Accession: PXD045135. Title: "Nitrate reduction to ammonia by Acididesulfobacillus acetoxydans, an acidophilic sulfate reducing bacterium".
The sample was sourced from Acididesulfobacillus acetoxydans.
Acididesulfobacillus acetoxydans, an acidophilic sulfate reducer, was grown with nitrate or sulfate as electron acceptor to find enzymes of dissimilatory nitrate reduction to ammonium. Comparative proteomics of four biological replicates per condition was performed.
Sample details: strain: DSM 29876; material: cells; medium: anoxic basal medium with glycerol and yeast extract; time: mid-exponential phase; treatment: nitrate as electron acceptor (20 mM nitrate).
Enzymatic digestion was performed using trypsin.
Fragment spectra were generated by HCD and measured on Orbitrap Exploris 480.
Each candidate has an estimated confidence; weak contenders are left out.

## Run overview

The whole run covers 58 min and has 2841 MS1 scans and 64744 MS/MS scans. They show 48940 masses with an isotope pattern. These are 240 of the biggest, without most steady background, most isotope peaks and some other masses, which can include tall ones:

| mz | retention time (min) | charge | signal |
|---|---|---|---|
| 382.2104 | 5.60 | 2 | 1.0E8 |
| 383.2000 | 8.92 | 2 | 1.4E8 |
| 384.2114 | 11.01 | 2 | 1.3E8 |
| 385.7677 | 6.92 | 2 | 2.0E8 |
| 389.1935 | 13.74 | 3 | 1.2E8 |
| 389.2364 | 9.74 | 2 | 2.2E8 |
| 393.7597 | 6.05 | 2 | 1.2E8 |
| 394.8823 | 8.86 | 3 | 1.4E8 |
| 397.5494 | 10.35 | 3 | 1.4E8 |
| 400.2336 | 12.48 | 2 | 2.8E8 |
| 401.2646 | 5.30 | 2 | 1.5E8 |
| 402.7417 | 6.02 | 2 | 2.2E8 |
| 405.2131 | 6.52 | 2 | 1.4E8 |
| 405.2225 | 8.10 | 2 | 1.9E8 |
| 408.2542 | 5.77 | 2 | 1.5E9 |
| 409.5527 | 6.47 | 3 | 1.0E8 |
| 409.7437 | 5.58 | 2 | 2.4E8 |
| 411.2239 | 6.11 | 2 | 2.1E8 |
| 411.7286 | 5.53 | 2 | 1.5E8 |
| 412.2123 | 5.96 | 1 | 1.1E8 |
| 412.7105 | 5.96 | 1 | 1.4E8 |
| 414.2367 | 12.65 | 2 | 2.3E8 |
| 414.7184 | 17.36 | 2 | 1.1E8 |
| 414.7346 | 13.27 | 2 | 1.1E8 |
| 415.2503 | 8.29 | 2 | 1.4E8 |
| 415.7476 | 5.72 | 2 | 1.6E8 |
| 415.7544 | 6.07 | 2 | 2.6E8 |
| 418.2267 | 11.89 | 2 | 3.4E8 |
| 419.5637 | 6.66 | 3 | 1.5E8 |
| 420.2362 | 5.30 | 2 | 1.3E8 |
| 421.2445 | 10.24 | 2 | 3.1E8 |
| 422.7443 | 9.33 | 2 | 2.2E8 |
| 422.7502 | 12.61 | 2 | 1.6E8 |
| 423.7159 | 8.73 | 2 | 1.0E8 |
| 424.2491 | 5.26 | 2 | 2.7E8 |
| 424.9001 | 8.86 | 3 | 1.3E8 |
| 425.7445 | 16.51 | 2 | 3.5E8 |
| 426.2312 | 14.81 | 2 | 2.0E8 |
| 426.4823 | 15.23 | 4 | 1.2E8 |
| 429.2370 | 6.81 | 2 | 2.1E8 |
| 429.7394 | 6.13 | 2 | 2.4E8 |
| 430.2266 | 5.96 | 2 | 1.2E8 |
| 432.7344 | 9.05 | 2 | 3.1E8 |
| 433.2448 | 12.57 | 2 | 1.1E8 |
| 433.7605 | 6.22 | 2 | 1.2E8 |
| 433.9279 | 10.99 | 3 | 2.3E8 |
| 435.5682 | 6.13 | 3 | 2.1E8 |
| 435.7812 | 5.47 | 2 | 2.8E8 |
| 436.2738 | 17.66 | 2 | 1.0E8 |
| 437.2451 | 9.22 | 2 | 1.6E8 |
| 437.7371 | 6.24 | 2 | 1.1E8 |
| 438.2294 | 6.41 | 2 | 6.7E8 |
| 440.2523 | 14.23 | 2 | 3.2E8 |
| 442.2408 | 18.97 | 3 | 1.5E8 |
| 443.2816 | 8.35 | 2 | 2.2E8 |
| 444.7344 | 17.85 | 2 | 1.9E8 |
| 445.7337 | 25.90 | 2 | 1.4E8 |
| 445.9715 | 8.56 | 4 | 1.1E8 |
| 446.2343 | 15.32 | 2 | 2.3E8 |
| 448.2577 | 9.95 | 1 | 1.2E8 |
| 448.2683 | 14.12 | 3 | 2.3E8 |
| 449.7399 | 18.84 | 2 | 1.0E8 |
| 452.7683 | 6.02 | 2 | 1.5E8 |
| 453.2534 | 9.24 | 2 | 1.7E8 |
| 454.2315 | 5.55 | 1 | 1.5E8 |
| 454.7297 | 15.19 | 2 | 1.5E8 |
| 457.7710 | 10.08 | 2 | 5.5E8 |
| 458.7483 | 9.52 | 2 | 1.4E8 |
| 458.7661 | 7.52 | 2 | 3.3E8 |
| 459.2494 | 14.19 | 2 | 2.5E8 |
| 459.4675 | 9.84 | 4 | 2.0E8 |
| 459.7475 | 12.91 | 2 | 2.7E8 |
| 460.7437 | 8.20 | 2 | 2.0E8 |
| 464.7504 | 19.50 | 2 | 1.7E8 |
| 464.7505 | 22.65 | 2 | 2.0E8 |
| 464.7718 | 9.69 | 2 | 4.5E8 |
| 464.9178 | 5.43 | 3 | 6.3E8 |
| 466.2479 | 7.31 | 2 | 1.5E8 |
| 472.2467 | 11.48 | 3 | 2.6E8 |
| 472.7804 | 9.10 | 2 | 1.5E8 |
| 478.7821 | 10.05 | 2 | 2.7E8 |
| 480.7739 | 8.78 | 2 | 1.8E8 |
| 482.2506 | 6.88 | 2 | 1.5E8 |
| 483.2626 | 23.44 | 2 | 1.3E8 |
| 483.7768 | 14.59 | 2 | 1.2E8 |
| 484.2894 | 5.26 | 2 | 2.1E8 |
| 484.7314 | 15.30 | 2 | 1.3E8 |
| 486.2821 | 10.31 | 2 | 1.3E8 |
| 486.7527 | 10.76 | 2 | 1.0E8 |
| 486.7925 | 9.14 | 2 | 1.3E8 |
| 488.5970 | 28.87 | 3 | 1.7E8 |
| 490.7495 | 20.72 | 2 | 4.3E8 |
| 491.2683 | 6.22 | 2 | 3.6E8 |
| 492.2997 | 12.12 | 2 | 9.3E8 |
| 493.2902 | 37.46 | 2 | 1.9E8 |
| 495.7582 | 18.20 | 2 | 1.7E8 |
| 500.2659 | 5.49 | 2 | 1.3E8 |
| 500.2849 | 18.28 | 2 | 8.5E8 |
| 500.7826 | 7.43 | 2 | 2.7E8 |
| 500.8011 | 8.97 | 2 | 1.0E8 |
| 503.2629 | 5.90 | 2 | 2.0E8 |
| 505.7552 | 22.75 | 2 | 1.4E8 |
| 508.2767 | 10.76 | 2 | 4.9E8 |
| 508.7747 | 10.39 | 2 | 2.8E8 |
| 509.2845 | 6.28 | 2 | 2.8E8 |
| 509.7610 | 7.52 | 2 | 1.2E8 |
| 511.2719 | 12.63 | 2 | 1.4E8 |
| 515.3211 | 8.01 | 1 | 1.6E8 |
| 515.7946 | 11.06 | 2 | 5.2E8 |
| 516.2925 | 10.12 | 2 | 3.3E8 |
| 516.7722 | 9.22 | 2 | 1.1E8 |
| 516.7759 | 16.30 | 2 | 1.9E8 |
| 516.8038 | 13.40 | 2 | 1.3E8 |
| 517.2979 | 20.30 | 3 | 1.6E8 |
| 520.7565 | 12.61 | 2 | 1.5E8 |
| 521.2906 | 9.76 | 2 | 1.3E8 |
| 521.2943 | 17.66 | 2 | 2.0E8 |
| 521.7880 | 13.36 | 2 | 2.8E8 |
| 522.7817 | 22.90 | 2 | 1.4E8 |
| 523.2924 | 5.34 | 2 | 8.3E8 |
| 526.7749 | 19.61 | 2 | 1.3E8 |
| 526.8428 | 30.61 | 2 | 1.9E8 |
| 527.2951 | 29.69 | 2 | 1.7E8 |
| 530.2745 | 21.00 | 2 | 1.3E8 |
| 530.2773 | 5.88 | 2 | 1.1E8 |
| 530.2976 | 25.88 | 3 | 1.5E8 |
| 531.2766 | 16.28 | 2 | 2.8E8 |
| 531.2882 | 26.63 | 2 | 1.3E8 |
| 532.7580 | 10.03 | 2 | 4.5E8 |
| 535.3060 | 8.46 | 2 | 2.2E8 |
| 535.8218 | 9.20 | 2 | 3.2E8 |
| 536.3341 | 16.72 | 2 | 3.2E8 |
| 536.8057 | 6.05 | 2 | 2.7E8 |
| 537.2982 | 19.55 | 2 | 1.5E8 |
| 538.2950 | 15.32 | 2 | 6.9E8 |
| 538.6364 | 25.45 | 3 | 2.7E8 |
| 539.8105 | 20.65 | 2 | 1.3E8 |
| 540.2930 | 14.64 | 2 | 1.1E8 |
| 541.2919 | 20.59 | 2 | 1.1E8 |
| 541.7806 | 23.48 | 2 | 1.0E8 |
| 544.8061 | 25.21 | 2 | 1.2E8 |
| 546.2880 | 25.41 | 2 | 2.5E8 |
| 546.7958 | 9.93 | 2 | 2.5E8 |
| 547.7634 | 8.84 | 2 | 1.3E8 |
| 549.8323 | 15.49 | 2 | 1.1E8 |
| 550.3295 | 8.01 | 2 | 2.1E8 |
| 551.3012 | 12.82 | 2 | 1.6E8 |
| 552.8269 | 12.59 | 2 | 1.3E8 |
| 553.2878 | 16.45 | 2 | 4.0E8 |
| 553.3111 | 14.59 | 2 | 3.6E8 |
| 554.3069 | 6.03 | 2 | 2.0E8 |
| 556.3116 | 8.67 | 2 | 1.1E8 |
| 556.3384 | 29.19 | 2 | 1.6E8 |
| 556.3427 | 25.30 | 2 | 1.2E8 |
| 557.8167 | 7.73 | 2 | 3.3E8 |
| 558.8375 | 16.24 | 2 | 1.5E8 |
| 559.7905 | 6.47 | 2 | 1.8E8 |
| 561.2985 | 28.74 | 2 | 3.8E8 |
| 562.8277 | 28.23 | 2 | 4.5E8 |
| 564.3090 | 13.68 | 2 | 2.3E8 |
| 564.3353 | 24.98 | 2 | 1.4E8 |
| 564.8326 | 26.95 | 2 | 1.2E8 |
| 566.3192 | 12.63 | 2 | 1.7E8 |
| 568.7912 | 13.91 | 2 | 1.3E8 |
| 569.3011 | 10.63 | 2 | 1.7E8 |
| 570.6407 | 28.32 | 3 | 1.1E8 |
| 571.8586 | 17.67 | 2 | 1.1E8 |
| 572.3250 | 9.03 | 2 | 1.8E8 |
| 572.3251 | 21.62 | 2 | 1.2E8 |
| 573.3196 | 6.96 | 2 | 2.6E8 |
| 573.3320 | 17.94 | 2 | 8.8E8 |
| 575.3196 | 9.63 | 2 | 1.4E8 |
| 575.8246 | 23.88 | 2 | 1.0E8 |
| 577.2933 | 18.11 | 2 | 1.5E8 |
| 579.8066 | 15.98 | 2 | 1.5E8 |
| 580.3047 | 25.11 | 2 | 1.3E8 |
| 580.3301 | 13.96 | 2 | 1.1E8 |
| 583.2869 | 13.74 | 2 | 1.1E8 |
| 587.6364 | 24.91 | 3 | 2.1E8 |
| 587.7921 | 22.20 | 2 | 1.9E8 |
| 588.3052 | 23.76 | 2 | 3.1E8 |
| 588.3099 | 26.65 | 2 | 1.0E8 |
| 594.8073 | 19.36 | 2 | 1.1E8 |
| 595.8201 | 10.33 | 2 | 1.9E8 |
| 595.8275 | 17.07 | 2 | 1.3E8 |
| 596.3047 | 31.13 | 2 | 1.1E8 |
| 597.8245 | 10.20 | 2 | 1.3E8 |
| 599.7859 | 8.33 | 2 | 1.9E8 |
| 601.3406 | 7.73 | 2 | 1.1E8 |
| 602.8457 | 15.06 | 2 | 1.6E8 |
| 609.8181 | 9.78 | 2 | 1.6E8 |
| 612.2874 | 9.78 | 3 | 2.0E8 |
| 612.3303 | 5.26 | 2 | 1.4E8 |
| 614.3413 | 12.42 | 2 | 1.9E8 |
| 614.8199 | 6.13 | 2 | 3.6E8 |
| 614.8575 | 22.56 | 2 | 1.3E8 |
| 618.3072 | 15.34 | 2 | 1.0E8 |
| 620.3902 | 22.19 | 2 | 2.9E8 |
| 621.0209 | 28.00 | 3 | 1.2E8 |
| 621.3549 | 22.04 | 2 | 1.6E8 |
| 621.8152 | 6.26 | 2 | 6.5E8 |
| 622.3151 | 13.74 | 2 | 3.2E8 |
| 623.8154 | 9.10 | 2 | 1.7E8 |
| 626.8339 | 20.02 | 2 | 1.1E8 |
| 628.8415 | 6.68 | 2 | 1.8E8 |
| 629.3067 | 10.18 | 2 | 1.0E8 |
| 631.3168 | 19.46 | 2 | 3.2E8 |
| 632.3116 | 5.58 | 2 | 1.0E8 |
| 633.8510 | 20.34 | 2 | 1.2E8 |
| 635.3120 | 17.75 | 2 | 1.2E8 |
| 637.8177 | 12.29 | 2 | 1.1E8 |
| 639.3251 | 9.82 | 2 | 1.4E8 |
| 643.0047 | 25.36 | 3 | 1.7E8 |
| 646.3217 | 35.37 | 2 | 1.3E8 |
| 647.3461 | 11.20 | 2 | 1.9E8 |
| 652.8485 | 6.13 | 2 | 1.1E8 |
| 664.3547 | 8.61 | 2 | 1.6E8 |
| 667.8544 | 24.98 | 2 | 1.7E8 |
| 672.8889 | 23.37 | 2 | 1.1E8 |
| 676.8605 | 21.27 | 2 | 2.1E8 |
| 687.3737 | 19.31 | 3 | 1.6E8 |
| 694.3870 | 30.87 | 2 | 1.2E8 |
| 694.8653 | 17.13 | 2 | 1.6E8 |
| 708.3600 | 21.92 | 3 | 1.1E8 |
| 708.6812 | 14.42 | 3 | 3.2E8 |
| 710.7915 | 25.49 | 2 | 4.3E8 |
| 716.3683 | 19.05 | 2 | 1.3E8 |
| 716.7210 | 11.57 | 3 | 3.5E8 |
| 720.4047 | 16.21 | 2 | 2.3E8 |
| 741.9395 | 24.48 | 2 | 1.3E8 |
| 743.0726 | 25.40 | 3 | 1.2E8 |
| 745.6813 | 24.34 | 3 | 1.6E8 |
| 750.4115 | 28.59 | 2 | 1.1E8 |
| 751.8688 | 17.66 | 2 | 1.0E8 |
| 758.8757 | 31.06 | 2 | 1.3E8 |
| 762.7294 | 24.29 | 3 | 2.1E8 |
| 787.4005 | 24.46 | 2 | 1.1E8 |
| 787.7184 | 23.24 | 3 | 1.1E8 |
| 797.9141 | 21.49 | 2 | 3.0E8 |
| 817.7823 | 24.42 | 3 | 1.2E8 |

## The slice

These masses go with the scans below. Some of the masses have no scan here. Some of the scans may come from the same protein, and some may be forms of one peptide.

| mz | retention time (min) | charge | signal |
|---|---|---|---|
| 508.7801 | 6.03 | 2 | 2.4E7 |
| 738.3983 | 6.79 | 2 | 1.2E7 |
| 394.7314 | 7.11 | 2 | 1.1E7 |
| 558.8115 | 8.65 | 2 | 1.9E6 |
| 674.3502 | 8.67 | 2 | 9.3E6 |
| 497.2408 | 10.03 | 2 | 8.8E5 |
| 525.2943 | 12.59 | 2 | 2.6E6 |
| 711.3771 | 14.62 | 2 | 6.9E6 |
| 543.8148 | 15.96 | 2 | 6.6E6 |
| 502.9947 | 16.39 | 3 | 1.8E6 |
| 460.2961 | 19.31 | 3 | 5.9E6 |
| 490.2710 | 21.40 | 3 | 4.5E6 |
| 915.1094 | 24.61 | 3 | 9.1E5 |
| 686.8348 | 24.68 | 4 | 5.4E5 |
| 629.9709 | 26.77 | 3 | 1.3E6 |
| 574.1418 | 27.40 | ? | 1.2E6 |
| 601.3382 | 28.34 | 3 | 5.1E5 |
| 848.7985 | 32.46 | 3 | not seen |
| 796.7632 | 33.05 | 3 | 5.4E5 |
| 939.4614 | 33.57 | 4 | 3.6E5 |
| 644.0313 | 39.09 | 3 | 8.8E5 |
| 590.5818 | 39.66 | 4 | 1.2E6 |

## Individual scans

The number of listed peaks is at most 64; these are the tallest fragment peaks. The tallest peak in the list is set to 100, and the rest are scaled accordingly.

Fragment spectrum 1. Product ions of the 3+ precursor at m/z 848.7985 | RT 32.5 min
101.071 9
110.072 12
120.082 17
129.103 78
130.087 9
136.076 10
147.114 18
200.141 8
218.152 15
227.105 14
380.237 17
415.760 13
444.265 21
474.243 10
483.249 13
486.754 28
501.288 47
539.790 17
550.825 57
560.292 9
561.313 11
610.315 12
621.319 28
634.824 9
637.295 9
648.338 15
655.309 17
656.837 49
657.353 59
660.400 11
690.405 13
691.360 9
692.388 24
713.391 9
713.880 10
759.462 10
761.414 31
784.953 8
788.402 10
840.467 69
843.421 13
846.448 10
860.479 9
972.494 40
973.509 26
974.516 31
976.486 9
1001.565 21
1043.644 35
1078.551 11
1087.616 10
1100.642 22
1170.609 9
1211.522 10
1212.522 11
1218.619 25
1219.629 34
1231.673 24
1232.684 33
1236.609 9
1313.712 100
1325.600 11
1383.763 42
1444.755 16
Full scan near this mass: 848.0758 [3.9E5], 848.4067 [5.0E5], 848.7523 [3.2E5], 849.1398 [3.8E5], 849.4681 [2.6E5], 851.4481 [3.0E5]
Peptide call: RHAPVVVAGNVMPELNVLSVESAR
Match probability: 99%
From: Protein MutL (DEACI_0130, A0A8S0WKN9)
Fragment ions: 648.338 [y_6]; 761.414 [y_7]; 860.479 [y_8]; 974.516 [y_9]; 1087.616 [y_10]; 1313.712 [y_12]; 657.353 [y_12 2+]; 1444.755 [y_13]; 660.400 [b_6]; 759.462 [b_7]; 380.237 [b_7 2+]; 415.760 [b_8 2+]; 444.265 [b_9 2+]; 1001.565 [b_10]; 501.288 [b_10 2+]; 1100.642 [b_11]; 550.825 [b_11 2+]; 1231.673 [b_12]; 713.880 [y_13-H2O 2+]; 110.072 [immonium H]; 1232.684 [b_12 13C]

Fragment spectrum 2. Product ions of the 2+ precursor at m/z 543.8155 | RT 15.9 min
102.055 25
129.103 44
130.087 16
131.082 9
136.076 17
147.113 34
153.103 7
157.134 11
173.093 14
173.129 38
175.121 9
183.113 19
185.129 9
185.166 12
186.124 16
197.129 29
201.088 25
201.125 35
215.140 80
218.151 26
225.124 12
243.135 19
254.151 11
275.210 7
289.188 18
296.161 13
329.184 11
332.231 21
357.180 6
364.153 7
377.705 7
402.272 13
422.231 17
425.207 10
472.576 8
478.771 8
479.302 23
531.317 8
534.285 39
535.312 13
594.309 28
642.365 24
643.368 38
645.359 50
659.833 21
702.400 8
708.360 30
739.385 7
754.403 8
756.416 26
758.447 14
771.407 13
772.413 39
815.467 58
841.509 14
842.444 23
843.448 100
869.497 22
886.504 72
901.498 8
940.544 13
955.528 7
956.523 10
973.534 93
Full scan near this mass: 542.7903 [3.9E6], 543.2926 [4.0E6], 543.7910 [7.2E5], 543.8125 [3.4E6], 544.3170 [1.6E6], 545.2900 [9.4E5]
Peptide call: ISAGINEIAAK
Match probability: 99%
From: Methyl-accepting chemotaxis protein (MCP) signalling domain (DEACI_1067, A0A8S0WM98)
Fragment ions: 147.113 [y_1]; 218.151 [y_2]; 289.188 [y_3]; 402.272 [y_4]; 531.317 [y_5]; 645.359 [y_6]; 758.447 [y_7]; 815.467 [y_8]; 886.504 [y_9]; 973.534 [y_10]; 201.125 [b_2]; 329.184 [b_4]; 129.103 [y_1-H2O]; 130.087 [y_1-NH3]; 955.528 [y_10-H2O]; 183.113 [b_2-H2O]; 254.151 [b_3-H2O]; 173.129 [a_2]; 357.180 [internal INE]; 102.055 [immonium E]
Probably co-isolated: ELAEYFGKK, 2+, precursor 542.79. Ions: 243.135 [b_2]; 275.210 [y_2]; 332.231 [y_3]; 479.302 [y_4]; 642.365 [y_5]; 771.407 [y_6]; 842.444 [y_7]

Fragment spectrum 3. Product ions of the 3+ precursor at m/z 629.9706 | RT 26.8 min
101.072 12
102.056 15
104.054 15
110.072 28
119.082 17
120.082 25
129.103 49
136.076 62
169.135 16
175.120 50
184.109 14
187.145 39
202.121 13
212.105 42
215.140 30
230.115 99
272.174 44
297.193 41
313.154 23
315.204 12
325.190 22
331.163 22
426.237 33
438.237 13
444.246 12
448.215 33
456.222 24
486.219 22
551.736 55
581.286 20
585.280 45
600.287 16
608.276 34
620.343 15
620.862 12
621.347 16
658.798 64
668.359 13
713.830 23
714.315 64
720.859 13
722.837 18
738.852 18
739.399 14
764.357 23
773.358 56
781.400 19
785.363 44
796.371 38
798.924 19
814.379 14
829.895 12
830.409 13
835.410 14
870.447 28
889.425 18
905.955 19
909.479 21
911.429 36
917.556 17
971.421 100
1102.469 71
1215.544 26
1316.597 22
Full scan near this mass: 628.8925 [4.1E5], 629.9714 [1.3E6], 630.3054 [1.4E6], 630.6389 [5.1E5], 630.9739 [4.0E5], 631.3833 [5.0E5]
Peptide call: AGTLTQTLMGEAEHSADR
Match probability: 99%
From: Methyl-accepting chemotaxis protein (MCP) signalling domain (DEACI_1067, A0A8S0WM98)
Fragment ions: 175.120 [y_1]; 448.215 [y_4]; 585.280 [y_5]; 714.315 [y_6]; 785.363 [y_7]; 971.421 [y_9]; 486.219 [y_9 2+]; 1102.469 [y_10]; 551.736 [y_10 2+]; 1215.544 [y_11]; 608.276 [y_11 2+]; 1316.597 [y_12]; 658.798 [y_12 2+]; 722.837 [y_13 2+]; 773.358 [y_14 2+]; 829.895 [y_15 2+]; 230.115 [b_3]; 444.246 [b_5]; 764.357 [b_15 2+]; 713.830 [y_13-H2O 2+]; 212.105 [b_3-H2O]; 325.190 [b_4-H2O]; 426.237 [b_5-H2O]; 101.072 [a_2]; 202.121 [a_3]; 187.145 [internal TL-CO]; 215.140 [internal TL]; 313.154 [internal TQT-H2O]; 331.163 [internal TQT]; 102.056 [immonium E]; 104.054 [immonium M]; 110.072 [immonium H]

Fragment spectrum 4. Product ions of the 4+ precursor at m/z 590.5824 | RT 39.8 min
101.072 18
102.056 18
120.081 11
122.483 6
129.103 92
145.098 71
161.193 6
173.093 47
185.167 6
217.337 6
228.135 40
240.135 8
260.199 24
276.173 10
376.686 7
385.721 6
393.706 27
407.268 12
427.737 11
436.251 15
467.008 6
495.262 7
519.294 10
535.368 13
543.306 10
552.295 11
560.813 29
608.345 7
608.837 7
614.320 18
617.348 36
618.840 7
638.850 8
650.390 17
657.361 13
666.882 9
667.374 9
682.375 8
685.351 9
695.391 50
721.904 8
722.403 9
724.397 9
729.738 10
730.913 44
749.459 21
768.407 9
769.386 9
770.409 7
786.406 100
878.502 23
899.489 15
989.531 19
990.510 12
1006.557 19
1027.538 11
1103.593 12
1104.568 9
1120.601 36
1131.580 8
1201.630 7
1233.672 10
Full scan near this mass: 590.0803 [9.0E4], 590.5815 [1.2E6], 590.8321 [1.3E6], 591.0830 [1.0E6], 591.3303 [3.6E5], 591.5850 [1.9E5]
Peptide call: TAEKLNELAGVLNQEVDKFKI
Match probability: 99%
From: Methyl-accepting chemotaxis protein (MCP) signalling domain (DEACI_1067, A0A8S0WM98)
Fragment ions: 260.199 [y_2]; 407.268 [y_3]; 535.368 [y_4]; 650.390 [y_5]; 749.459 [y_6]; 878.502 [y_7]; 1006.557 [y_8]; 1120.601 [y_9]; 560.813 [y_9 2+]; 1233.672 [y_10]; 617.348 [y_10 2+]; 666.882 [y_11 2+]; 695.391 [y_12 2+]; 730.913 [y_13 2+]; 729.738 [y_19 3+]; 173.093 [b_2]; 543.306 [b_5]; 657.361 [b_6]; 786.406 [b_7]; 393.706 [b_7 2+]; 899.489 [b_8]; 1027.538 [b_10]; 989.531 [y_8-NH3]; 495.262 [y_8-NH3 2+]; 1103.593 [y_9-NH3]; 552.295 [y_9-NH3 2+]; 608.345 [y_10-H2O 2+]; 608.837 [y_10-NH3 2+]; 721.904 [y_13-H2O 2+]; 722.403 [y_13-NH3 2+]; 769.386 [b_7-NH3]; 145.098 [a_2]; 228.135 [internal LN]; 276.173 [internal KF]; 519.294 [internal DKFK]; 101.072 [immonium Q]; 102.056 [immonium E]; 120.081 [immonium F]

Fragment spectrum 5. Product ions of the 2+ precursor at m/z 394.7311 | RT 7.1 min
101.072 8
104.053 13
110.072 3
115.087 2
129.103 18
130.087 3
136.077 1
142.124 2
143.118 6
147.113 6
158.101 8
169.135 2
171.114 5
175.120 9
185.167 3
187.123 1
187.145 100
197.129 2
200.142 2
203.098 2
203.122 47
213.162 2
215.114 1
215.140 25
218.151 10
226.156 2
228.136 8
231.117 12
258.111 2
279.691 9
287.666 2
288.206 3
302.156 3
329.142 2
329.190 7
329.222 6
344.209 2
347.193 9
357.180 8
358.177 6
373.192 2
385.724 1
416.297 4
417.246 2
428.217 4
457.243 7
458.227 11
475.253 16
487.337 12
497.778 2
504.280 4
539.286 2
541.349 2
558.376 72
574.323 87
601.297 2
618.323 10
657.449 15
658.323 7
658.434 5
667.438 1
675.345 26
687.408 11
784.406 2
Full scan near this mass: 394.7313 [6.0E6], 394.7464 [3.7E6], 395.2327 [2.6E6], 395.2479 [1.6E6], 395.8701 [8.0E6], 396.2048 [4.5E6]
Peptide call: TLVQEAK
Match probability: 99%
From: Methyl-accepting chemotaxis protein (MCP) signalling domain (DEACI_1067, A0A8S0WM98)
Fragment ions: 147.113 [y_1]; 218.151 [y_2]; 347.193 [y_3]; 475.253 [y_4]; 574.323 [y_5]; 287.666 [y_5 2+]; 687.408 [y_6]; 344.209 [y_6 2+]; 215.140 [b_2]; 129.103 [y_1-H2O]; 130.087 [y_1-NH3]; 200.142 [y_2-H2O]; 457.243 [y_4-H2O]; 458.227 [y_4-NH3]; 197.129 [b_2-H2O]; 187.145 [a_2]; 385.724 [precursor-H2O 2+]; 185.167 [internal LV-CO]; 213.162 [internal LV]; 228.136 [internal VQ]; 258.111 [internal QE]; 357.180 [internal VQE]; 428.217 [internal VQEA]; 101.072 [immonium Q]

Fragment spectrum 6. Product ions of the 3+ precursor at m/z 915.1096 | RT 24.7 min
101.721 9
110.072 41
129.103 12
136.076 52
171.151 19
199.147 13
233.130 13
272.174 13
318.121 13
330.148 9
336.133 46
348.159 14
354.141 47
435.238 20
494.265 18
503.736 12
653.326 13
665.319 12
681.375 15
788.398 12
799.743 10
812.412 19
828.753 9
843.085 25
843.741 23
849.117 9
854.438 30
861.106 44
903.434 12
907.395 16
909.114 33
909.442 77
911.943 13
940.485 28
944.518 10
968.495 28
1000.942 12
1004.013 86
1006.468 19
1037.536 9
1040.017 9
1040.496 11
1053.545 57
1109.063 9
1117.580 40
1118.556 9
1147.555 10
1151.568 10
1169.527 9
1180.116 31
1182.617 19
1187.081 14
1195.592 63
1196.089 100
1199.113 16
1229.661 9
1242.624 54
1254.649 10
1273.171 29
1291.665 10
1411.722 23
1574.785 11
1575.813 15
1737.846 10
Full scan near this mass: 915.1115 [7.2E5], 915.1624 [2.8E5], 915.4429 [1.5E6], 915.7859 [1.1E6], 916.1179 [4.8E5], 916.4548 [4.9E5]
Peptide call: ESHPDVQNVYYGTANKQMFVYPR
Match probability: 99%
From: Methyl-accepting chemotaxis protein (MCP) signalling domain (DEACI_1067, A0A8S0WM98)
Fragment ions: 272.174 [y_2]; 435.238 [y_3]; 681.375 [y_5]; 812.412 [y_6]; 940.485 [y_7]; 1182.617 [y_9]; 1411.722 [y_12]; 1574.785 [y_13]; 1737.846 [y_14]; 1040.017 [y_17 2+]; 1195.592 [y_20 2+]; 843.085 [y_21 3+]; 354.141 [b_3]; 907.395 [b_8]; 1006.468 [b_9]; 503.736 [b_9 2+]; 1169.527 [b_10]; 1187.081 [y_20-NH3 2+]; 336.133 [b_3-H2O]; 909.114 [precursor-H2O 3+]; 909.442 [precursor-NH3 3+]; 653.326 [internal PDVQNV]; 110.072 [immonium H]; 136.076 [immonium Y]; 1196.089 [y_20 2+ 13C]

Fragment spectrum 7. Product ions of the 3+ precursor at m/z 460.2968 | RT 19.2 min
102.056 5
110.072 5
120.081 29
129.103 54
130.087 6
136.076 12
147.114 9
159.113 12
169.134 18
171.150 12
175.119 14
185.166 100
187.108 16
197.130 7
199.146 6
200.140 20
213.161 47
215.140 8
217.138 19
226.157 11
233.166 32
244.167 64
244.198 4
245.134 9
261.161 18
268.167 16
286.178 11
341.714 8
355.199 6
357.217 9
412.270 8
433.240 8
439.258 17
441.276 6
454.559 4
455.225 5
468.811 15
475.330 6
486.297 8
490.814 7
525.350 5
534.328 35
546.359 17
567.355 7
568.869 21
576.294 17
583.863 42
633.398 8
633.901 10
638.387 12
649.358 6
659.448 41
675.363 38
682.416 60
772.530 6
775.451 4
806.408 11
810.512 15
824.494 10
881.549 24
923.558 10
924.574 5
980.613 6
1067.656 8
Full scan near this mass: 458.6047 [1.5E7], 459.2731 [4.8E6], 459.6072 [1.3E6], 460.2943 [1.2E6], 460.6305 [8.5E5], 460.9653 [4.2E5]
Peptide call: LVVSVAKPVLEPK
Match probability: 99%
From: Methyl-accepting chemotaxis protein (MCP) signalling domain (DEACI_1067, A0A8S0WM98)
Fragment ions: 147.114 [y_1]; 244.167 [y_2]; 187.108 [y_3 2+]; 486.297 [y_4]; 682.416 [y_6]; 341.714 [y_6 2+]; 810.512 [y_7]; 881.549 [y_8]; 441.276 [y_8 2+]; 980.613 [y_9]; 490.814 [y_9 2+]; 1067.656 [y_10]; 534.328 [y_10 2+]; 583.863 [y_11 2+]; 633.398 [y_12 2+]; 213.161 [b_2]; 129.103 [y_1-H2O]; 130.087 [y_1-NH3]; 226.157 [y_2-H2O]; 355.199 [y_3-H2O]; 567.355 [y_5-H2O]; 185.166 [a_2]; 169.134 [internal PV-CO]; 171.150 [internal VV-CO]; 197.130 [internal PV]; 199.146 [internal VV]; 200.140 [internal AK]; 268.167 [internal VVS-H2O]; 286.178 [internal VVS]; 357.217 [internal VSVA]; 439.258 [internal PVLE]; 102.056 [immonium E]; 633.901 [y_12 2+ 13C]
Probably co-isolated: FLIALSKK, 2+, precursor 460.30. Ions: 261.161 [b_2]; 475.330 [y_4]; 546.359 [y_5]; 659.448 [y_6]; 772.530 [y_7]

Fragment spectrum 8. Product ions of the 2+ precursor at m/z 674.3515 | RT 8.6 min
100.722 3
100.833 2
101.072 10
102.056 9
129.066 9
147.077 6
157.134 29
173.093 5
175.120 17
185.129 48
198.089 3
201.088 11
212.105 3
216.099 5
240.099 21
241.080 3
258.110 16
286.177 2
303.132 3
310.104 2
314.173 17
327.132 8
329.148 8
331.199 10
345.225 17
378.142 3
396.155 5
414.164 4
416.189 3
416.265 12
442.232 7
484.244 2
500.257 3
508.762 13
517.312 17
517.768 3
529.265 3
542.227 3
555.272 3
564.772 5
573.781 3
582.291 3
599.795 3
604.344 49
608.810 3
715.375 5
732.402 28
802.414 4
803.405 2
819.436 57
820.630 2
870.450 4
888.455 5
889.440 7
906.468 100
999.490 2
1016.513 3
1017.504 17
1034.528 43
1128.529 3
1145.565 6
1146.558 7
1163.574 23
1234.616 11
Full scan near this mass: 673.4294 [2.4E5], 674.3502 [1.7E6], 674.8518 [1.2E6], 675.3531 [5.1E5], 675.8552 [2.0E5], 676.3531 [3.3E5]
Peptide call: LAEQSSQSTAGIR
Match probability: 99%
From: Methyl-accepting chemotaxis protein (MCP) signalling domain (DEACI_1067, A0A8S0WM98)
Fragment ions: 175.120 [y_1]; 345.225 [y_3]; 416.265 [y_4]; 517.312 [y_5]; 604.344 [y_6]; 732.402 [y_7]; 819.436 [y_8]; 906.468 [y_9]; 1034.528 [y_10]; 517.768 [y_10 2+]; 1163.574 [y_11]; 582.291 [y_11 2+]; 1234.616 [y_12]; 185.129 [b_2]; 314.173 [b_3]; 442.232 [b_4]; 529.265 [b_5]; 715.375 [y_7-NH3]; 802.414 [y_8-NH3]; 888.455 [y_9-H2O]; 889.440 [y_9-NH3]; 1016.513 [y_10-H2O]; 1017.504 [y_10-NH3]; 508.762 [y_10-H2O 2+]; 1145.565 [y_11-H2O]; 573.781 [y_11-NH3 2+]; 157.134 [a_2]; 286.177 [a_3]; 129.066 [internal AG]; 173.093 [internal TA]; 198.089 [internal QS-H2O]; 201.088 [internal AE]; 216.099 [internal QS]; 240.099 [internal EQ-H2O]; 258.110 [internal EQ]; 303.132 [internal QSS]; 329.148 [internal AEQ]; 101.072 [immonium Q]; 102.056 [immonium E]

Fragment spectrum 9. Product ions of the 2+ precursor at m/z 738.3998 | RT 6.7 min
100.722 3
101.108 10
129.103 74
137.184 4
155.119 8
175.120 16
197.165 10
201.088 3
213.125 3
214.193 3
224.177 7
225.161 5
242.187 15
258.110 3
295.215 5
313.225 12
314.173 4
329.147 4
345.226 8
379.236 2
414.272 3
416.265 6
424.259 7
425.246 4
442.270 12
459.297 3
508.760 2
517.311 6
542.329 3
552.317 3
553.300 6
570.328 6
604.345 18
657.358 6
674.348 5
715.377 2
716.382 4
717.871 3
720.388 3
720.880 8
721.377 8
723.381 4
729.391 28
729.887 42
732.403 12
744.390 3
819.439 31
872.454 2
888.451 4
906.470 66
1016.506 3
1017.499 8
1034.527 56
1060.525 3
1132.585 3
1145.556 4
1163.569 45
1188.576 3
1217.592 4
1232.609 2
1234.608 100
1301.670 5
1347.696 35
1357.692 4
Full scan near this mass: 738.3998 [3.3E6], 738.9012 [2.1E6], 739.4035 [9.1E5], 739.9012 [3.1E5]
Relative to scan 8, the neutral mass is about 128.10 Da heavier. Shared peaks include that scan's y_5, y_6, y_7, y_8, y_9, y_10, y_11 and y_12. Shifted by that mass: that scan's b_2 to 313.225 (b_3 here), b_3 to 442.270 (b_4 here), b_4 to 570.328 (b_5 here), b_5 to 657.358 (b_6 here).
Peptide call: KLAEQSSQSTAGIR
Match probability: 99%
From: Methyl-accepting chemotaxis protein (MCP) signalling domain (DEACI_1067, A0A8S0WM98)
Fragment ions: 175.120 [y_1]; 345.226 [y_3]; 416.265 [y_4]; 517.311 [y_5]; 604.345 [y_6]; 732.403 [y_7]; 819.439 [y_8]; 906.470 [y_9]; 1034.527 [y_10]; 1163.569 [y_11]; 1234.608 [y_12]; 1347.696 [y_13]; 674.348 [y_13 2+]; 242.187 [b_2]; 313.225 [b_3]; 442.270 [b_4]; 570.328 [b_5]; 657.358 [b_6]; 744.390 [b_7]; 872.454 [b_8]; 1060.525 [b_10]; 1188.576 [b_12]; 1301.670 [b_13]; 715.377 [y_7-NH3]; 888.451 [y_9-H2O]; 1016.506 [y_10-H2O]; 1017.499 [y_10-NH3]; 508.760 [y_10-H2O 2+]; 1145.556 [y_11-H2O]; 1217.592 [y_12-NH3]; 224.177 [b_2-H2O]; 225.161 [b_2-NH3]; 295.215 [b_3-H2O]; 424.259 [b_4-H2O]; 425.246 [b_4-NH3]; 552.317 [b_5-H2O]; 553.300 [b_5-NH3]; 101.108 [a_1]; 214.193 [a_2]; 414.272 [a_4]; 542.329 [a_5]; 729.391 [precursor-H2O 2+]; 729.887 [precursor-NH3 2+]; 201.088 [internal AE]; 258.110 [internal EQ]; 314.173 [internal LAE]; 329.147 [internal AEQ]

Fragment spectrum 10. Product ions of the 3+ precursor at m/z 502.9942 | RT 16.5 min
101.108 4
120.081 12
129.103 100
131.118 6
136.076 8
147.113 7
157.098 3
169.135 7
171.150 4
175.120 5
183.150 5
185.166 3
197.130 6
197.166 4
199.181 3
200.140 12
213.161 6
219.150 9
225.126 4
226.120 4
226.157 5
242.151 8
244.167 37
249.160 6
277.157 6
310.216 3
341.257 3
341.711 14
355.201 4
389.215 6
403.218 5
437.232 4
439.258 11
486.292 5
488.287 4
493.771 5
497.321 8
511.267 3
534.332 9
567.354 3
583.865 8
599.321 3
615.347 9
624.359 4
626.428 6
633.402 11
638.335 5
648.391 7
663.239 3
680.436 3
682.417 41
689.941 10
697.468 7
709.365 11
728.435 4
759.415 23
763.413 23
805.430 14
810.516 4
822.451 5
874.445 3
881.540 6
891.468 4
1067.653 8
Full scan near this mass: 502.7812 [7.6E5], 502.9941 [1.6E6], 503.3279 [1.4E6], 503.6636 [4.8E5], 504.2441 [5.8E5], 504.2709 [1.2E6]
Relative to scan 7, this peptide measures about 128.09 Da heavier. Shared peaks include that scan's y_6, y_6 2+, y_7, y_8, y_10, y_10 2+, y_11 2+ and y_12 2+. Moved by the same mass: that scan's b_2 to 341.257 (b_3 here).
Peptide call: KLVVSVAKPVLEPK
Match probability: 99%
From: Methyl-accepting chemotaxis protein (MCP) signalling domain (DEACI_1067, A0A8S0WM98)
Fragment ions: 147.113 [y_1]; 244.167 [y_2]; 486.292 [y_4]; 682.417 [y_6]; 341.711 [y_6 2+]; 810.516 [y_7]; 881.540 [y_8]; 1067.653 [y_10]; 534.332 [y_10 2+]; 583.865 [y_11 2+]; 633.402 [y_12 2+]; 689.941 [y_13 2+]; 341.257 [b_3]; 626.428 [b_6]; 697.468 [b_7]; 129.103 [y_1-H2O]; 226.157 [y_2-H2O]; 355.201 [y_3-H2O]; 567.354 [y_5-H2O]; 680.436 [b_7-NH3]; 101.108 [a_1]; 497.321 [precursor-NH3 3+]; 310.216 [internal PVL]; 439.258 [internal PVLE]

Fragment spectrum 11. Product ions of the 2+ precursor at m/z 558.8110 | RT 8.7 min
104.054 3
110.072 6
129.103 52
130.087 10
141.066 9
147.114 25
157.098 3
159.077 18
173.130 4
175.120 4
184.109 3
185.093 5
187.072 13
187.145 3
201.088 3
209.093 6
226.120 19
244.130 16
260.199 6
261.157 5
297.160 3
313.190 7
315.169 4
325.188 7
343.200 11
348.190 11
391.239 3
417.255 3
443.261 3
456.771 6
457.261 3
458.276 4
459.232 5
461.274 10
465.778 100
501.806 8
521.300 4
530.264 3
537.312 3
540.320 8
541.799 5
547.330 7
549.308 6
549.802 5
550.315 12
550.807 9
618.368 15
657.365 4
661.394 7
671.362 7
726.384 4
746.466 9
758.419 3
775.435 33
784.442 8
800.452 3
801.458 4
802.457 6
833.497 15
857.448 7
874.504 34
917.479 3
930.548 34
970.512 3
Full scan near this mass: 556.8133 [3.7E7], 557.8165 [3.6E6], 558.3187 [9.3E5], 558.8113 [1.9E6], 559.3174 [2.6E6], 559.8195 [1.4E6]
Peptide call: GEPSKAGVMLK
Match probability: 99%
From: Protein MutL (DEACI_0130, A0A8S0WKN9)
Fragment ions: 147.114 [y_1]; 260.199 [y_2]; 391.239 [y_3]; 547.330 [y_5]; 618.368 [y_6]; 746.466 [y_7]; 833.497 [y_8]; 417.255 [y_8 2+]; 930.548 [y_9]; 465.778 [y_9 2+]; 187.072 [b_2]; 726.384 [b_8]; 970.512 [b_10]; 129.103 [y_1-H2O]; 130.087 [y_1-NH3]; 456.771 [y_9-H2O 2+]; 457.261 [y_9-NH3 2+]; 521.300 [y_10-H2O 2+]; 159.077 [a_2]; 549.802 [precursor-H2O 2+]; 157.098 [internal GV]; 185.093 [internal PS]; 313.190 [internal PSK]; 540.320 [internal PSKAGV]; 104.054 [immonium M]

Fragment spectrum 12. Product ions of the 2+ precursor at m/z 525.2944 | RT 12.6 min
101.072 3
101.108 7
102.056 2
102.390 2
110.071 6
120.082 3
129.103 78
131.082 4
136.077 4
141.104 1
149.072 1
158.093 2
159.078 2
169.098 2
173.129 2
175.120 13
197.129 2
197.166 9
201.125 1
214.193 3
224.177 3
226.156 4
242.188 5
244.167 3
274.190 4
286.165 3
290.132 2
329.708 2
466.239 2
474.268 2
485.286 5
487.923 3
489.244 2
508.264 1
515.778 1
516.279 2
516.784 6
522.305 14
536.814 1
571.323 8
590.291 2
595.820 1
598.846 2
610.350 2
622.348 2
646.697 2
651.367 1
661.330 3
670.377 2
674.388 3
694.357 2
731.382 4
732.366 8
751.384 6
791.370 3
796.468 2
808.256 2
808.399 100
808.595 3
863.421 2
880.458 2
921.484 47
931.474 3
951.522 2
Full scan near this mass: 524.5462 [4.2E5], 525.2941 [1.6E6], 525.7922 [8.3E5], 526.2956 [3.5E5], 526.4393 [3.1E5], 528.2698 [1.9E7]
Peptide call: KIGGGDFTVR
Match probability: 99%
From: Methyl-accepting chemotaxis protein (MCP) signalling domain (DEACI_1067, A0A8S0WM98)
Fragment ions: 175.120 [y_1]; 274.190 [y_2]; 522.305 [y_4]; 694.357 [y_6]; 751.384 [y_7]; 808.399 [y_8]; 921.484 [y_9]; 242.188 [b_2]; 158.093 [y_1-NH3]; 791.370 [y_8-NH3]; 224.177 [b_2-H2O]; 101.108 [a_1]; 214.193 [a_2]; 516.784 [precursor-NH3 2+]; 173.129 [internal TV-CO]; 201.125 [internal TV]; 120.082 [immonium F]
Probably co-isolated: WMAATAENR, 2+, precursor 525.25. Ions: 489.244 [y_4]; 590.291 [y_5]; 661.330 [y_6]; 732.366 [y_7]

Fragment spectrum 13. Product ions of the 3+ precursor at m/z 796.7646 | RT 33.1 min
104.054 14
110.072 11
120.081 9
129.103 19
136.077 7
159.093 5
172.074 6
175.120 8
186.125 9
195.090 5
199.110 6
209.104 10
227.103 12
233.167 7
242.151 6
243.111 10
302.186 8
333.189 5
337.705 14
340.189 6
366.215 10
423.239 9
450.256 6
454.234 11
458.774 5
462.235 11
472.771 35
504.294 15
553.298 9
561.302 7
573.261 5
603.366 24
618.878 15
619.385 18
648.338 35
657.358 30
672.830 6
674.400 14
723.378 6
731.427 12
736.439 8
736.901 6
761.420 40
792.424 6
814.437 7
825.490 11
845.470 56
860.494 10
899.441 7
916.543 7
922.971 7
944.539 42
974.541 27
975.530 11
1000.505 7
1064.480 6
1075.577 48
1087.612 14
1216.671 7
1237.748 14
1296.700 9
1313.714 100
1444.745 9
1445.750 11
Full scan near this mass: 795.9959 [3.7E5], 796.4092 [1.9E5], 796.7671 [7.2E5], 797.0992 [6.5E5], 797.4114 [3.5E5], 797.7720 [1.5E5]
Relative to scan 1, this peptide measures about 156.10 Da lighter. Shared peaks include that scan's y_6, y_7, y_8, y_10, y_12, y_12 2+ and y_13. Shifted by that mass, divided by the ion's charge: that scan's b_6 to 504.294 (b_5 here), b_7 to 603.366 (b_6 here), b_7 2+ to 302.186 (b_6 2+ here), b_8 2+ to 337.705 (b_7 2+ here), b_9 2+ to 366.215 (b_8 2+ here).
Peptide call: HAPVVVAGNVMPELNVLSVESAR
Match probability: 99%
From: Protein MutL (DEACI_0130, A0A8S0WKN9)
Fragment ions: 175.120 [y_1]; 333.189 [y_3]; 462.235 [y_4]; 561.302 [y_5]; 648.338 [y_6]; 761.420 [y_7]; 860.494 [y_8]; 974.541 [y_9]; 1087.612 [y_10]; 1216.671 [y_11]; 1313.714 [y_12]; 657.358 [y_12 2+]; 1444.745 [y_13]; 209.104 [b_2]; 504.294 [b_5]; 603.366 [b_6]; 302.186 [b_6 2+]; 674.400 [b_7]; 337.705 [b_7 2+]; 731.427 [b_8]; 366.215 [b_8 2+]; 845.470 [b_9]; 423.239 [b_9 2+]; 944.539 [b_10]; 472.771 [b_10 2+]; 1075.577 [b_11]; 814.437 [b_16 2+]; 1296.700 [y_12-NH3]; 916.543 [a_10]; 172.074 [internal GN]; 199.110 [internal PE-CO]; 227.103 [internal PE]; 243.111 [internal AGN]; 340.189 [internal PEL]; 454.234 [internal PELN]; 553.298 [internal PELNV]; 104.054 [immonium M]; 110.072 [immonium H]; 1445.750 [y_13 13C]

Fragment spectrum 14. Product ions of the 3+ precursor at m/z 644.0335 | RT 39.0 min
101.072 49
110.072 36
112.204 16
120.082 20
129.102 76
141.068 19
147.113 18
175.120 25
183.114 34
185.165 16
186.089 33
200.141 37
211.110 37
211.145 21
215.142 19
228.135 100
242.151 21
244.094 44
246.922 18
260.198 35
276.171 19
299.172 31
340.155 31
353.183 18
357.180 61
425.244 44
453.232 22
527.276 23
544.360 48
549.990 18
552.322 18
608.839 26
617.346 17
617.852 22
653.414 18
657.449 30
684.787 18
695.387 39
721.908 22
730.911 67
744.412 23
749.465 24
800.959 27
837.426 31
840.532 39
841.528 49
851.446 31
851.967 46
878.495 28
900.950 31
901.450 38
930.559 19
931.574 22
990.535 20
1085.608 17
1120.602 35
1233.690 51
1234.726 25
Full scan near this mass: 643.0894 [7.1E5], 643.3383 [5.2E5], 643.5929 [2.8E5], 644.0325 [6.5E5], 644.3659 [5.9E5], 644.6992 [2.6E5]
Relative to scan 4, this peptide measures about 429.22 Da lighter. Shared peaks include that scan's y_2, y_6, y_7, y_9, y_10, y_10 2+, y_12 2+ and y_13 2+. Shifted by that mass: scan 4's b_6 to 228.135 (b_2 here), b_7 to 357.180 (b_3 here).
Peptide call: LNELAGVLNQEVDKFKI
Match probability: 99%
From: Methyl-accepting chemotaxis protein (MCP) signalling domain (DEACI_1067, A0A8S0WM98)
Fragment ions: 260.198 [y_2]; 749.465 [y_6]; 878.495 [y_7]; 1120.602 [y_9]; 1233.690 [y_10]; 617.346 [y_10 2+]; 695.387 [y_12 2+]; 730.911 [y_13 2+]; 851.967 [y_15 2+]; 228.135 [b_2]; 357.180 [b_3]; 608.839 [y_10-NH3 2+]; 721.908 [y_13-H2O 2+]; 211.110 [b_2-NH3]; 340.155 [b_3-NH3]; 453.232 [b_4-NH3]; 200.141 [a_2]; 242.151 [internal LAG]; 101.072 [immonium Q]; 120.082 [immonium F]; 617.852 [y_10 2+ 13C]

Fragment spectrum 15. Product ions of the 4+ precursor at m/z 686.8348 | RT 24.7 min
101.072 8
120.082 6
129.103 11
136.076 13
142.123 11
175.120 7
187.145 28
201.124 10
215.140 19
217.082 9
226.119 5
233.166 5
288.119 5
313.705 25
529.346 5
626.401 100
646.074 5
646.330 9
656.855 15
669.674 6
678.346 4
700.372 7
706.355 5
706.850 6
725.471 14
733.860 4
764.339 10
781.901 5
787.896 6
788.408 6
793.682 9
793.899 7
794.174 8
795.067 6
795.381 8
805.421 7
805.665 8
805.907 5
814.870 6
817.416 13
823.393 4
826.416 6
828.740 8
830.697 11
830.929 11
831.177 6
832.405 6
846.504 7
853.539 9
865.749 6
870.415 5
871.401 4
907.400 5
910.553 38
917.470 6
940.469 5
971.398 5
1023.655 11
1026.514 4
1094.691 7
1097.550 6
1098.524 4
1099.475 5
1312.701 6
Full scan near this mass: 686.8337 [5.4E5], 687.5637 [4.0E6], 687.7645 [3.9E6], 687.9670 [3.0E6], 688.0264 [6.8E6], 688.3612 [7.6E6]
Peptide call: ESHPDVQNVYYGTANKQMFVYPR with an M+1 precursor
Match probability: 50%
From: Methyl-accepting chemotaxis protein (MCP) signalling domain (DEACI_1067, A0A8S0WM98), if the peptide is right
Fragment ions: 175.120 [y_1]; 940.469 [y_7]; 706.355 [y_12 2+]; 787.896 [y_13 2+]; 217.082 [b_2]; 907.400 [b_8]; 795.381 [y_6-NH3]; 101.072 [immonium Q]; 120.082 [immonium F]; 136.076 [immonium Y]

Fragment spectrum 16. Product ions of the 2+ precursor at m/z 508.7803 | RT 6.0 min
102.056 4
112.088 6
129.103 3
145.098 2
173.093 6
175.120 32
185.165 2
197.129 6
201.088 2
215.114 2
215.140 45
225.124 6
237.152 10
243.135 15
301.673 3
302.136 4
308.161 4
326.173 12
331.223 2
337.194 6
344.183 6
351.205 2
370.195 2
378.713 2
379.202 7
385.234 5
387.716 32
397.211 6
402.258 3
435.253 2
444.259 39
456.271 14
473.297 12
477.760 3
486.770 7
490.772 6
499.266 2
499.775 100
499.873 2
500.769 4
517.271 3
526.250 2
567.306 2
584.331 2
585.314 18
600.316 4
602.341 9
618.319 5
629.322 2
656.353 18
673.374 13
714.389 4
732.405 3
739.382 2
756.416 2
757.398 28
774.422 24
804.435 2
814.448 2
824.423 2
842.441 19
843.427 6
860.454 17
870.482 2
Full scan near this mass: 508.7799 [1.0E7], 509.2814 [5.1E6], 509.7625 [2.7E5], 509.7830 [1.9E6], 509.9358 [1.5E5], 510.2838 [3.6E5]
Peptide call: ELTAEAARR
Match probability: 99%
From: Protein MutL (DEACI_0130, A0A8S0WKN9)
Fragment ions: 175.120 [y_1]; 331.223 [y_2]; 402.258 [y_3]; 473.297 [y_4]; 237.152 [y_4 2+]; 602.341 [y_5]; 301.673 [y_5 2+]; 673.374 [y_6]; 337.194 [y_6 2+]; 774.422 [y_7]; 387.716 [y_7 2+]; 444.259 [y_8 2+]; 243.135 [b_2]; 344.183 [b_3]; 842.441 [b_8]; 385.234 [y_3-NH3]; 456.271 [y_4-NH3]; 584.331 [y_5-H2O]; 585.314 [y_5-NH3]; 656.353 [y_6-NH3]; 756.416 [y_7-H2O]; 757.398 [y_7-NH3]; 378.713 [y_7-H2O 2+]; 379.202 [y_7-NH3 2+]; 870.482 [y_8-NH3]; 435.253 [y_8-H2O 2+]; 225.124 [b_2-H2O]; 326.173 [b_3-H2O]; 397.211 [b_4-H2O]; 526.250 [b_5-H2O]; 824.423 [b_8-H2O]; 102.056 [a_1]; 215.140 [a_2]; 814.448 [a_8]; 499.775 [precursor-H2O 2+]; 145.098 [internal TA-CO]; 173.093 [internal TA]; 201.088 [internal AE]; 302.136 [internal TAE]; 112.088 [immonium R-NH3]

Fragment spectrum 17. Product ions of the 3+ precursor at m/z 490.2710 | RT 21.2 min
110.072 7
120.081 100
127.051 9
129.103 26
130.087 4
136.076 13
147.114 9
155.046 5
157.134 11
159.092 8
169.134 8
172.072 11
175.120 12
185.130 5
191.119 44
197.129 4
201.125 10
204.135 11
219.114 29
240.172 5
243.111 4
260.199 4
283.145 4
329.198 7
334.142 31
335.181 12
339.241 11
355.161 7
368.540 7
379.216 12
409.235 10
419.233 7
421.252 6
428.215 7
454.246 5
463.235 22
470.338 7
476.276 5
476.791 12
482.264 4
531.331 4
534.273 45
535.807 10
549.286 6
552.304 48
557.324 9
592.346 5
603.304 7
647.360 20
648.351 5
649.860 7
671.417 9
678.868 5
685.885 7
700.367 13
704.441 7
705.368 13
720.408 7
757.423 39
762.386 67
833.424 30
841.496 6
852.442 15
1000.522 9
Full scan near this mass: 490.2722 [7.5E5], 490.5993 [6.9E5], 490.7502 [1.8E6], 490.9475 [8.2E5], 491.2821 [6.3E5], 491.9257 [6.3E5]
Peptide call: LAGNLGWPEEKVR
Match probability: 90%
From: Protein MutL (DEACI_0130, A0A8S0WKN9)
Fragment ions: 175.120 [y_1]; 531.331 [y_4]; 757.423 [y_6]; 379.216 [y_6 2+]; 1000.522 [y_8]; 185.130 [b_2]; 157.134 [a_2]; 159.092 [immonium W]
Probably co-isolated: FADIAGAMGK, 2+, precursor 490.75. Ions: 147.114 [y_1]; 204.135 [y_2]; 219.114 [b_2]; 334.142 [b_3]; 463.235 [y_5]; 534.273 [y_6]; 647.360 [y_7]; 762.386 [y_8]; 833.424 [y_9]

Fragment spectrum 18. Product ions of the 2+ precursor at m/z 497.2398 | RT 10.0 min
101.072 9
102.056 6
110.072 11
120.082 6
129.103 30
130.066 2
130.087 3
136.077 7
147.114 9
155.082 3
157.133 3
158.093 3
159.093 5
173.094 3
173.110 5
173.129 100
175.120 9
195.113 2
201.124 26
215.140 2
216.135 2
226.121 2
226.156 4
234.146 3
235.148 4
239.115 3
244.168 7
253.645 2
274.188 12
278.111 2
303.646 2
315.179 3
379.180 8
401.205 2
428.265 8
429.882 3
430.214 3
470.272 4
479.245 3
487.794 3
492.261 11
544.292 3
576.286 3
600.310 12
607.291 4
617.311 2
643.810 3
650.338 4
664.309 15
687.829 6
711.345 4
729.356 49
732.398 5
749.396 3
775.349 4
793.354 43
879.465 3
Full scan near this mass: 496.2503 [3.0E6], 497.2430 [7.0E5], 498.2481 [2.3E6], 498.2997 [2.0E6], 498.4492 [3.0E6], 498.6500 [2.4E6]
Peptide call: TVEGDLGM[+15.9949]R
Match probability: 99%
From: Protein MutL (DEACI_0130, A0A8S0WKN9)
Fragment ions: 175.120 [y_1]; 379.180 [y_3]; 492.261 [y_4]; 607.291 [y_5]; 664.309 [y_6]; 793.354 [y_7]; 201.124 [b_2]; 158.093 [y_1-NH3]; 315.179 [y_3-CH4SO]; 428.265 [y_4-CH4SO]; 600.310 [y_6-CH4SO]; 729.356 [y_7-CH4SO]; 775.349 [y_7-H2O]; 173.129 [a_2]; 102.056 [immonium E]

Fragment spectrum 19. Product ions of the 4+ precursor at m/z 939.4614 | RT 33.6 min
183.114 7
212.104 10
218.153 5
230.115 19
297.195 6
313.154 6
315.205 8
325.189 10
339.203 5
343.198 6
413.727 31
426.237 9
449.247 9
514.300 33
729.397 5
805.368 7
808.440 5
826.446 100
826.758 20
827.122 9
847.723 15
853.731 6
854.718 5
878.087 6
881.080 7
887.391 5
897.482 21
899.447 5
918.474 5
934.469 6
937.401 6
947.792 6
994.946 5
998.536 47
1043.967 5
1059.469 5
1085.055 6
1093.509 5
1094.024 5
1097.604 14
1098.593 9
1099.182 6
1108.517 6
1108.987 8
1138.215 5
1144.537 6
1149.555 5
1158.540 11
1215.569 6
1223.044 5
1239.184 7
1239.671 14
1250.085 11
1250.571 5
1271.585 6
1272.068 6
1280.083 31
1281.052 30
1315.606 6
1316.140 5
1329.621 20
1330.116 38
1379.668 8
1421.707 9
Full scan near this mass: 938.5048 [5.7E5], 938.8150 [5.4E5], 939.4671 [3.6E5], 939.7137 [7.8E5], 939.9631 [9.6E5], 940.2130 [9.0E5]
Peptide call: AGTLTQTLMGEAEHSADRLSMDENVVTAPSQPQAAK
Match probability: 90%
From: Methyl-accepting chemotaxis protein (MCP) signalling domain (DEACI_1067, A0A8S0WM98)
Fragment ions: 218.153 [y_2]; 514.300 [y_5]; 729.397 [y_7]; 826.446 [y_8]; 413.727 [y_8 2+]; 897.482 [y_9]; 449.247 [y_9 2+]; 998.536 [y_10]; 1097.604 [y_11]; 1138.215 [y_32 3+]; 230.115 [b_3]; 343.198 [b_4]; 1158.540 [b_22 2+]; 1223.044 [b_23 2+]; 1280.083 [b_24 2+]; 853.731 [b_24 3+]; 1329.621 [b_25 2+]; 808.440 [y_8-H2O]; 934.469 [y_18-H2O 2+]; 1149.555 [y_22-NH3 2+]; 212.104 [b_3-H2O]; 325.189 [b_4-H2O]; 426.237 [b_5-H2O]; 1271.585 [b_24-NH3 2+]; 315.205 [a_4]; 313.154 [internal PSQ]; 1330.116 [b_25 2+ 13C]

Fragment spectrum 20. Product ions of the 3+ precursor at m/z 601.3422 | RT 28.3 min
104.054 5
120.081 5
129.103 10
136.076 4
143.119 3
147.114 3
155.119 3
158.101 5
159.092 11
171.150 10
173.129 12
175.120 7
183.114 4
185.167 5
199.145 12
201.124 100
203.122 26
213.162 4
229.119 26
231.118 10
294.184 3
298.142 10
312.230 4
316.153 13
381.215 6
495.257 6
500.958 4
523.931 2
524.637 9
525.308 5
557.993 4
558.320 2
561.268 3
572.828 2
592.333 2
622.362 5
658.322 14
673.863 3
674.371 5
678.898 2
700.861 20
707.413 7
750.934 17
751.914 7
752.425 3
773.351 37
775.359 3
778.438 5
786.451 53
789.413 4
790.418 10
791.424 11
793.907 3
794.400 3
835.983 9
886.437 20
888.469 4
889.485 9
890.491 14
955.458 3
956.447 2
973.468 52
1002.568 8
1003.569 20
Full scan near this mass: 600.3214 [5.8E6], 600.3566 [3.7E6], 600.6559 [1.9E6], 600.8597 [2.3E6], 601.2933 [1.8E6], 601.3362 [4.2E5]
Peptide call: MVASGLVKELTAEAARR
Match probability: 99%
From: Protein MutL (DEACI_0130, A0A8S0WKN9)
Fragment ions: 175.120 [y_1]; 572.828 [y_10 2+]; 622.362 [y_11 2+]; 678.898 [y_12 2+]; 707.413 [y_13 2+]; 750.934 [y_14 2+]; 500.958 [y_14 3+]; 524.637 [y_15 3+]; 835.983 [y_16 2+]; 231.118 [b_2]; 786.451 [b_8]; 592.333 [b_12-NH3 2+]; 203.122 [a_2]; 104.054 [immonium M]
Probably co-isolated: DLSLDYNSFK, 2+, precursor 601.29. Ions: 147.114 [y_1]; 229.119 [b_2]; 294.184 [y_2]; 316.153 [b_3]; 381.215 [y_3]; 495.257 [y_4]; 658.322 [y_5]; 773.351 [y_6]; 886.437 [y_7]; 973.468 [y_8]

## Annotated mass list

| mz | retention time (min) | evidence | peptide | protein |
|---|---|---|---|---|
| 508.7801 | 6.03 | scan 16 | ELTAEAARR | Protein MutL (A0A8S0WKN9) |
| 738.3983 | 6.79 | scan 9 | KLAEQSSQSTAGIR | Methyl-accepting chemotaxis protein (MCP) signalling domain (A0A8S0WM98) |
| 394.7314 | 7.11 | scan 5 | TLVQEAK | Methyl-accepting chemotaxis protein (MCP) signalling domain (A0A8S0WM98) |
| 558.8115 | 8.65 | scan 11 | GEPSKAGVMLK | Protein MutL (A0A8S0WKN9) |
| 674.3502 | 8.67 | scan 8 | LAEQSSQSTAGIR | Methyl-accepting chemotaxis protein (MCP) signalling domain (A0A8S0WM98) |
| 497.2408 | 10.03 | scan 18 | TVEGDLGM[+15.9949]R | Protein MutL (A0A8S0WKN9) |
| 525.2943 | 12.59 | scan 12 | KIGGGDFTVR | Methyl-accepting chemotaxis protein (MCP) signalling domain (A0A8S0WM98) |
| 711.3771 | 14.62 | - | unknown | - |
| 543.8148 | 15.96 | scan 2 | ISAGINEIAAK | Methyl-accepting chemotaxis protein (MCP) signalling domain (A0A8S0WM98) |
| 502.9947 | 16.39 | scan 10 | KLVVSVAKPVLEPK | Methyl-accepting chemotaxis protein (MCP) signalling domain (A0A8S0WM98) |
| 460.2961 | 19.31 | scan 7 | LVVSVAKPVLEPK | Methyl-accepting chemotaxis protein (MCP) signalling domain (A0A8S0WM98) |
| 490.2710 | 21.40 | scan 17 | LAGNLGWPEEKVR | Protein MutL (A0A8S0WKN9) |
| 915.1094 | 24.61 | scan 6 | ESHPDVQNVYYGTANKQMFVYPR | Methyl-accepting chemotaxis protein (MCP) signalling domain (A0A8S0WM98) |
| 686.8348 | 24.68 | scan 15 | ESHPDVQNVYYGTANKQMFVYPR with an M+1 precursor (uncertain) | Methyl-accepting chemotaxis protein (MCP) signalling domain (A0A8S0WM98), if the peptide is right |
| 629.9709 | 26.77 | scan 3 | AGTLTQTLMGEAEHSADR | Methyl-accepting chemotaxis protein (MCP) signalling domain (A0A8S0WM98) |
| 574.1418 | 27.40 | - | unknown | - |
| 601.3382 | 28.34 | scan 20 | MVASGLVKELTAEAARR | Protein MutL (A0A8S0WKN9) |
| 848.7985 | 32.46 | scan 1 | RHAPVVVAGNVMPELNVLSVESAR | Protein MutL (A0A8S0WKN9) |
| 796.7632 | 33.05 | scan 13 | HAPVVVAGNVMPELNVLSVESAR | Protein MutL (A0A8S0WKN9) |
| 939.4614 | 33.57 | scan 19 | AGTLTQTLMGEAEHSADRLSMDENVVTAPSQPQAAK | Methyl-accepting chemotaxis protein (MCP) signalling domain (A0A8S0WM98) |
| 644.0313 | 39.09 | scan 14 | LNELAGVLNQEVDKFKI | Methyl-accepting chemotaxis protein (MCP) signalling domain (A0A8S0WM98) |
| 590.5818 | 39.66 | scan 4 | TAEKLNELAGVLNQEVDKFKI | Methyl-accepting chemotaxis protein (MCP) signalling domain (A0A8S0WM98) |

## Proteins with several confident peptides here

- Scans 1, 11, 13, 16, 17, 18 and 20: 7 peptides of Protein MutL (DEACI_0130, A0A8S0WKN9). These scans cover residues 75-91, 173-196, 269-279, 289-297 and 311-323 of its 469 residues.
- Scans 2, 3, 4, 5, 6, 7, 8, 9, 10, 12, 14 and 19: 12 peptides of Methyl-accepting chemotaxis protein (MCP) signalling domain (DEACI_1067, A0A8S0WM98). These scans cover residues 52-87, 97-119, 156-169, 311-327, 520-533, 574-584 and 640-660 of its 660 residues. Scan 15 may belong here too.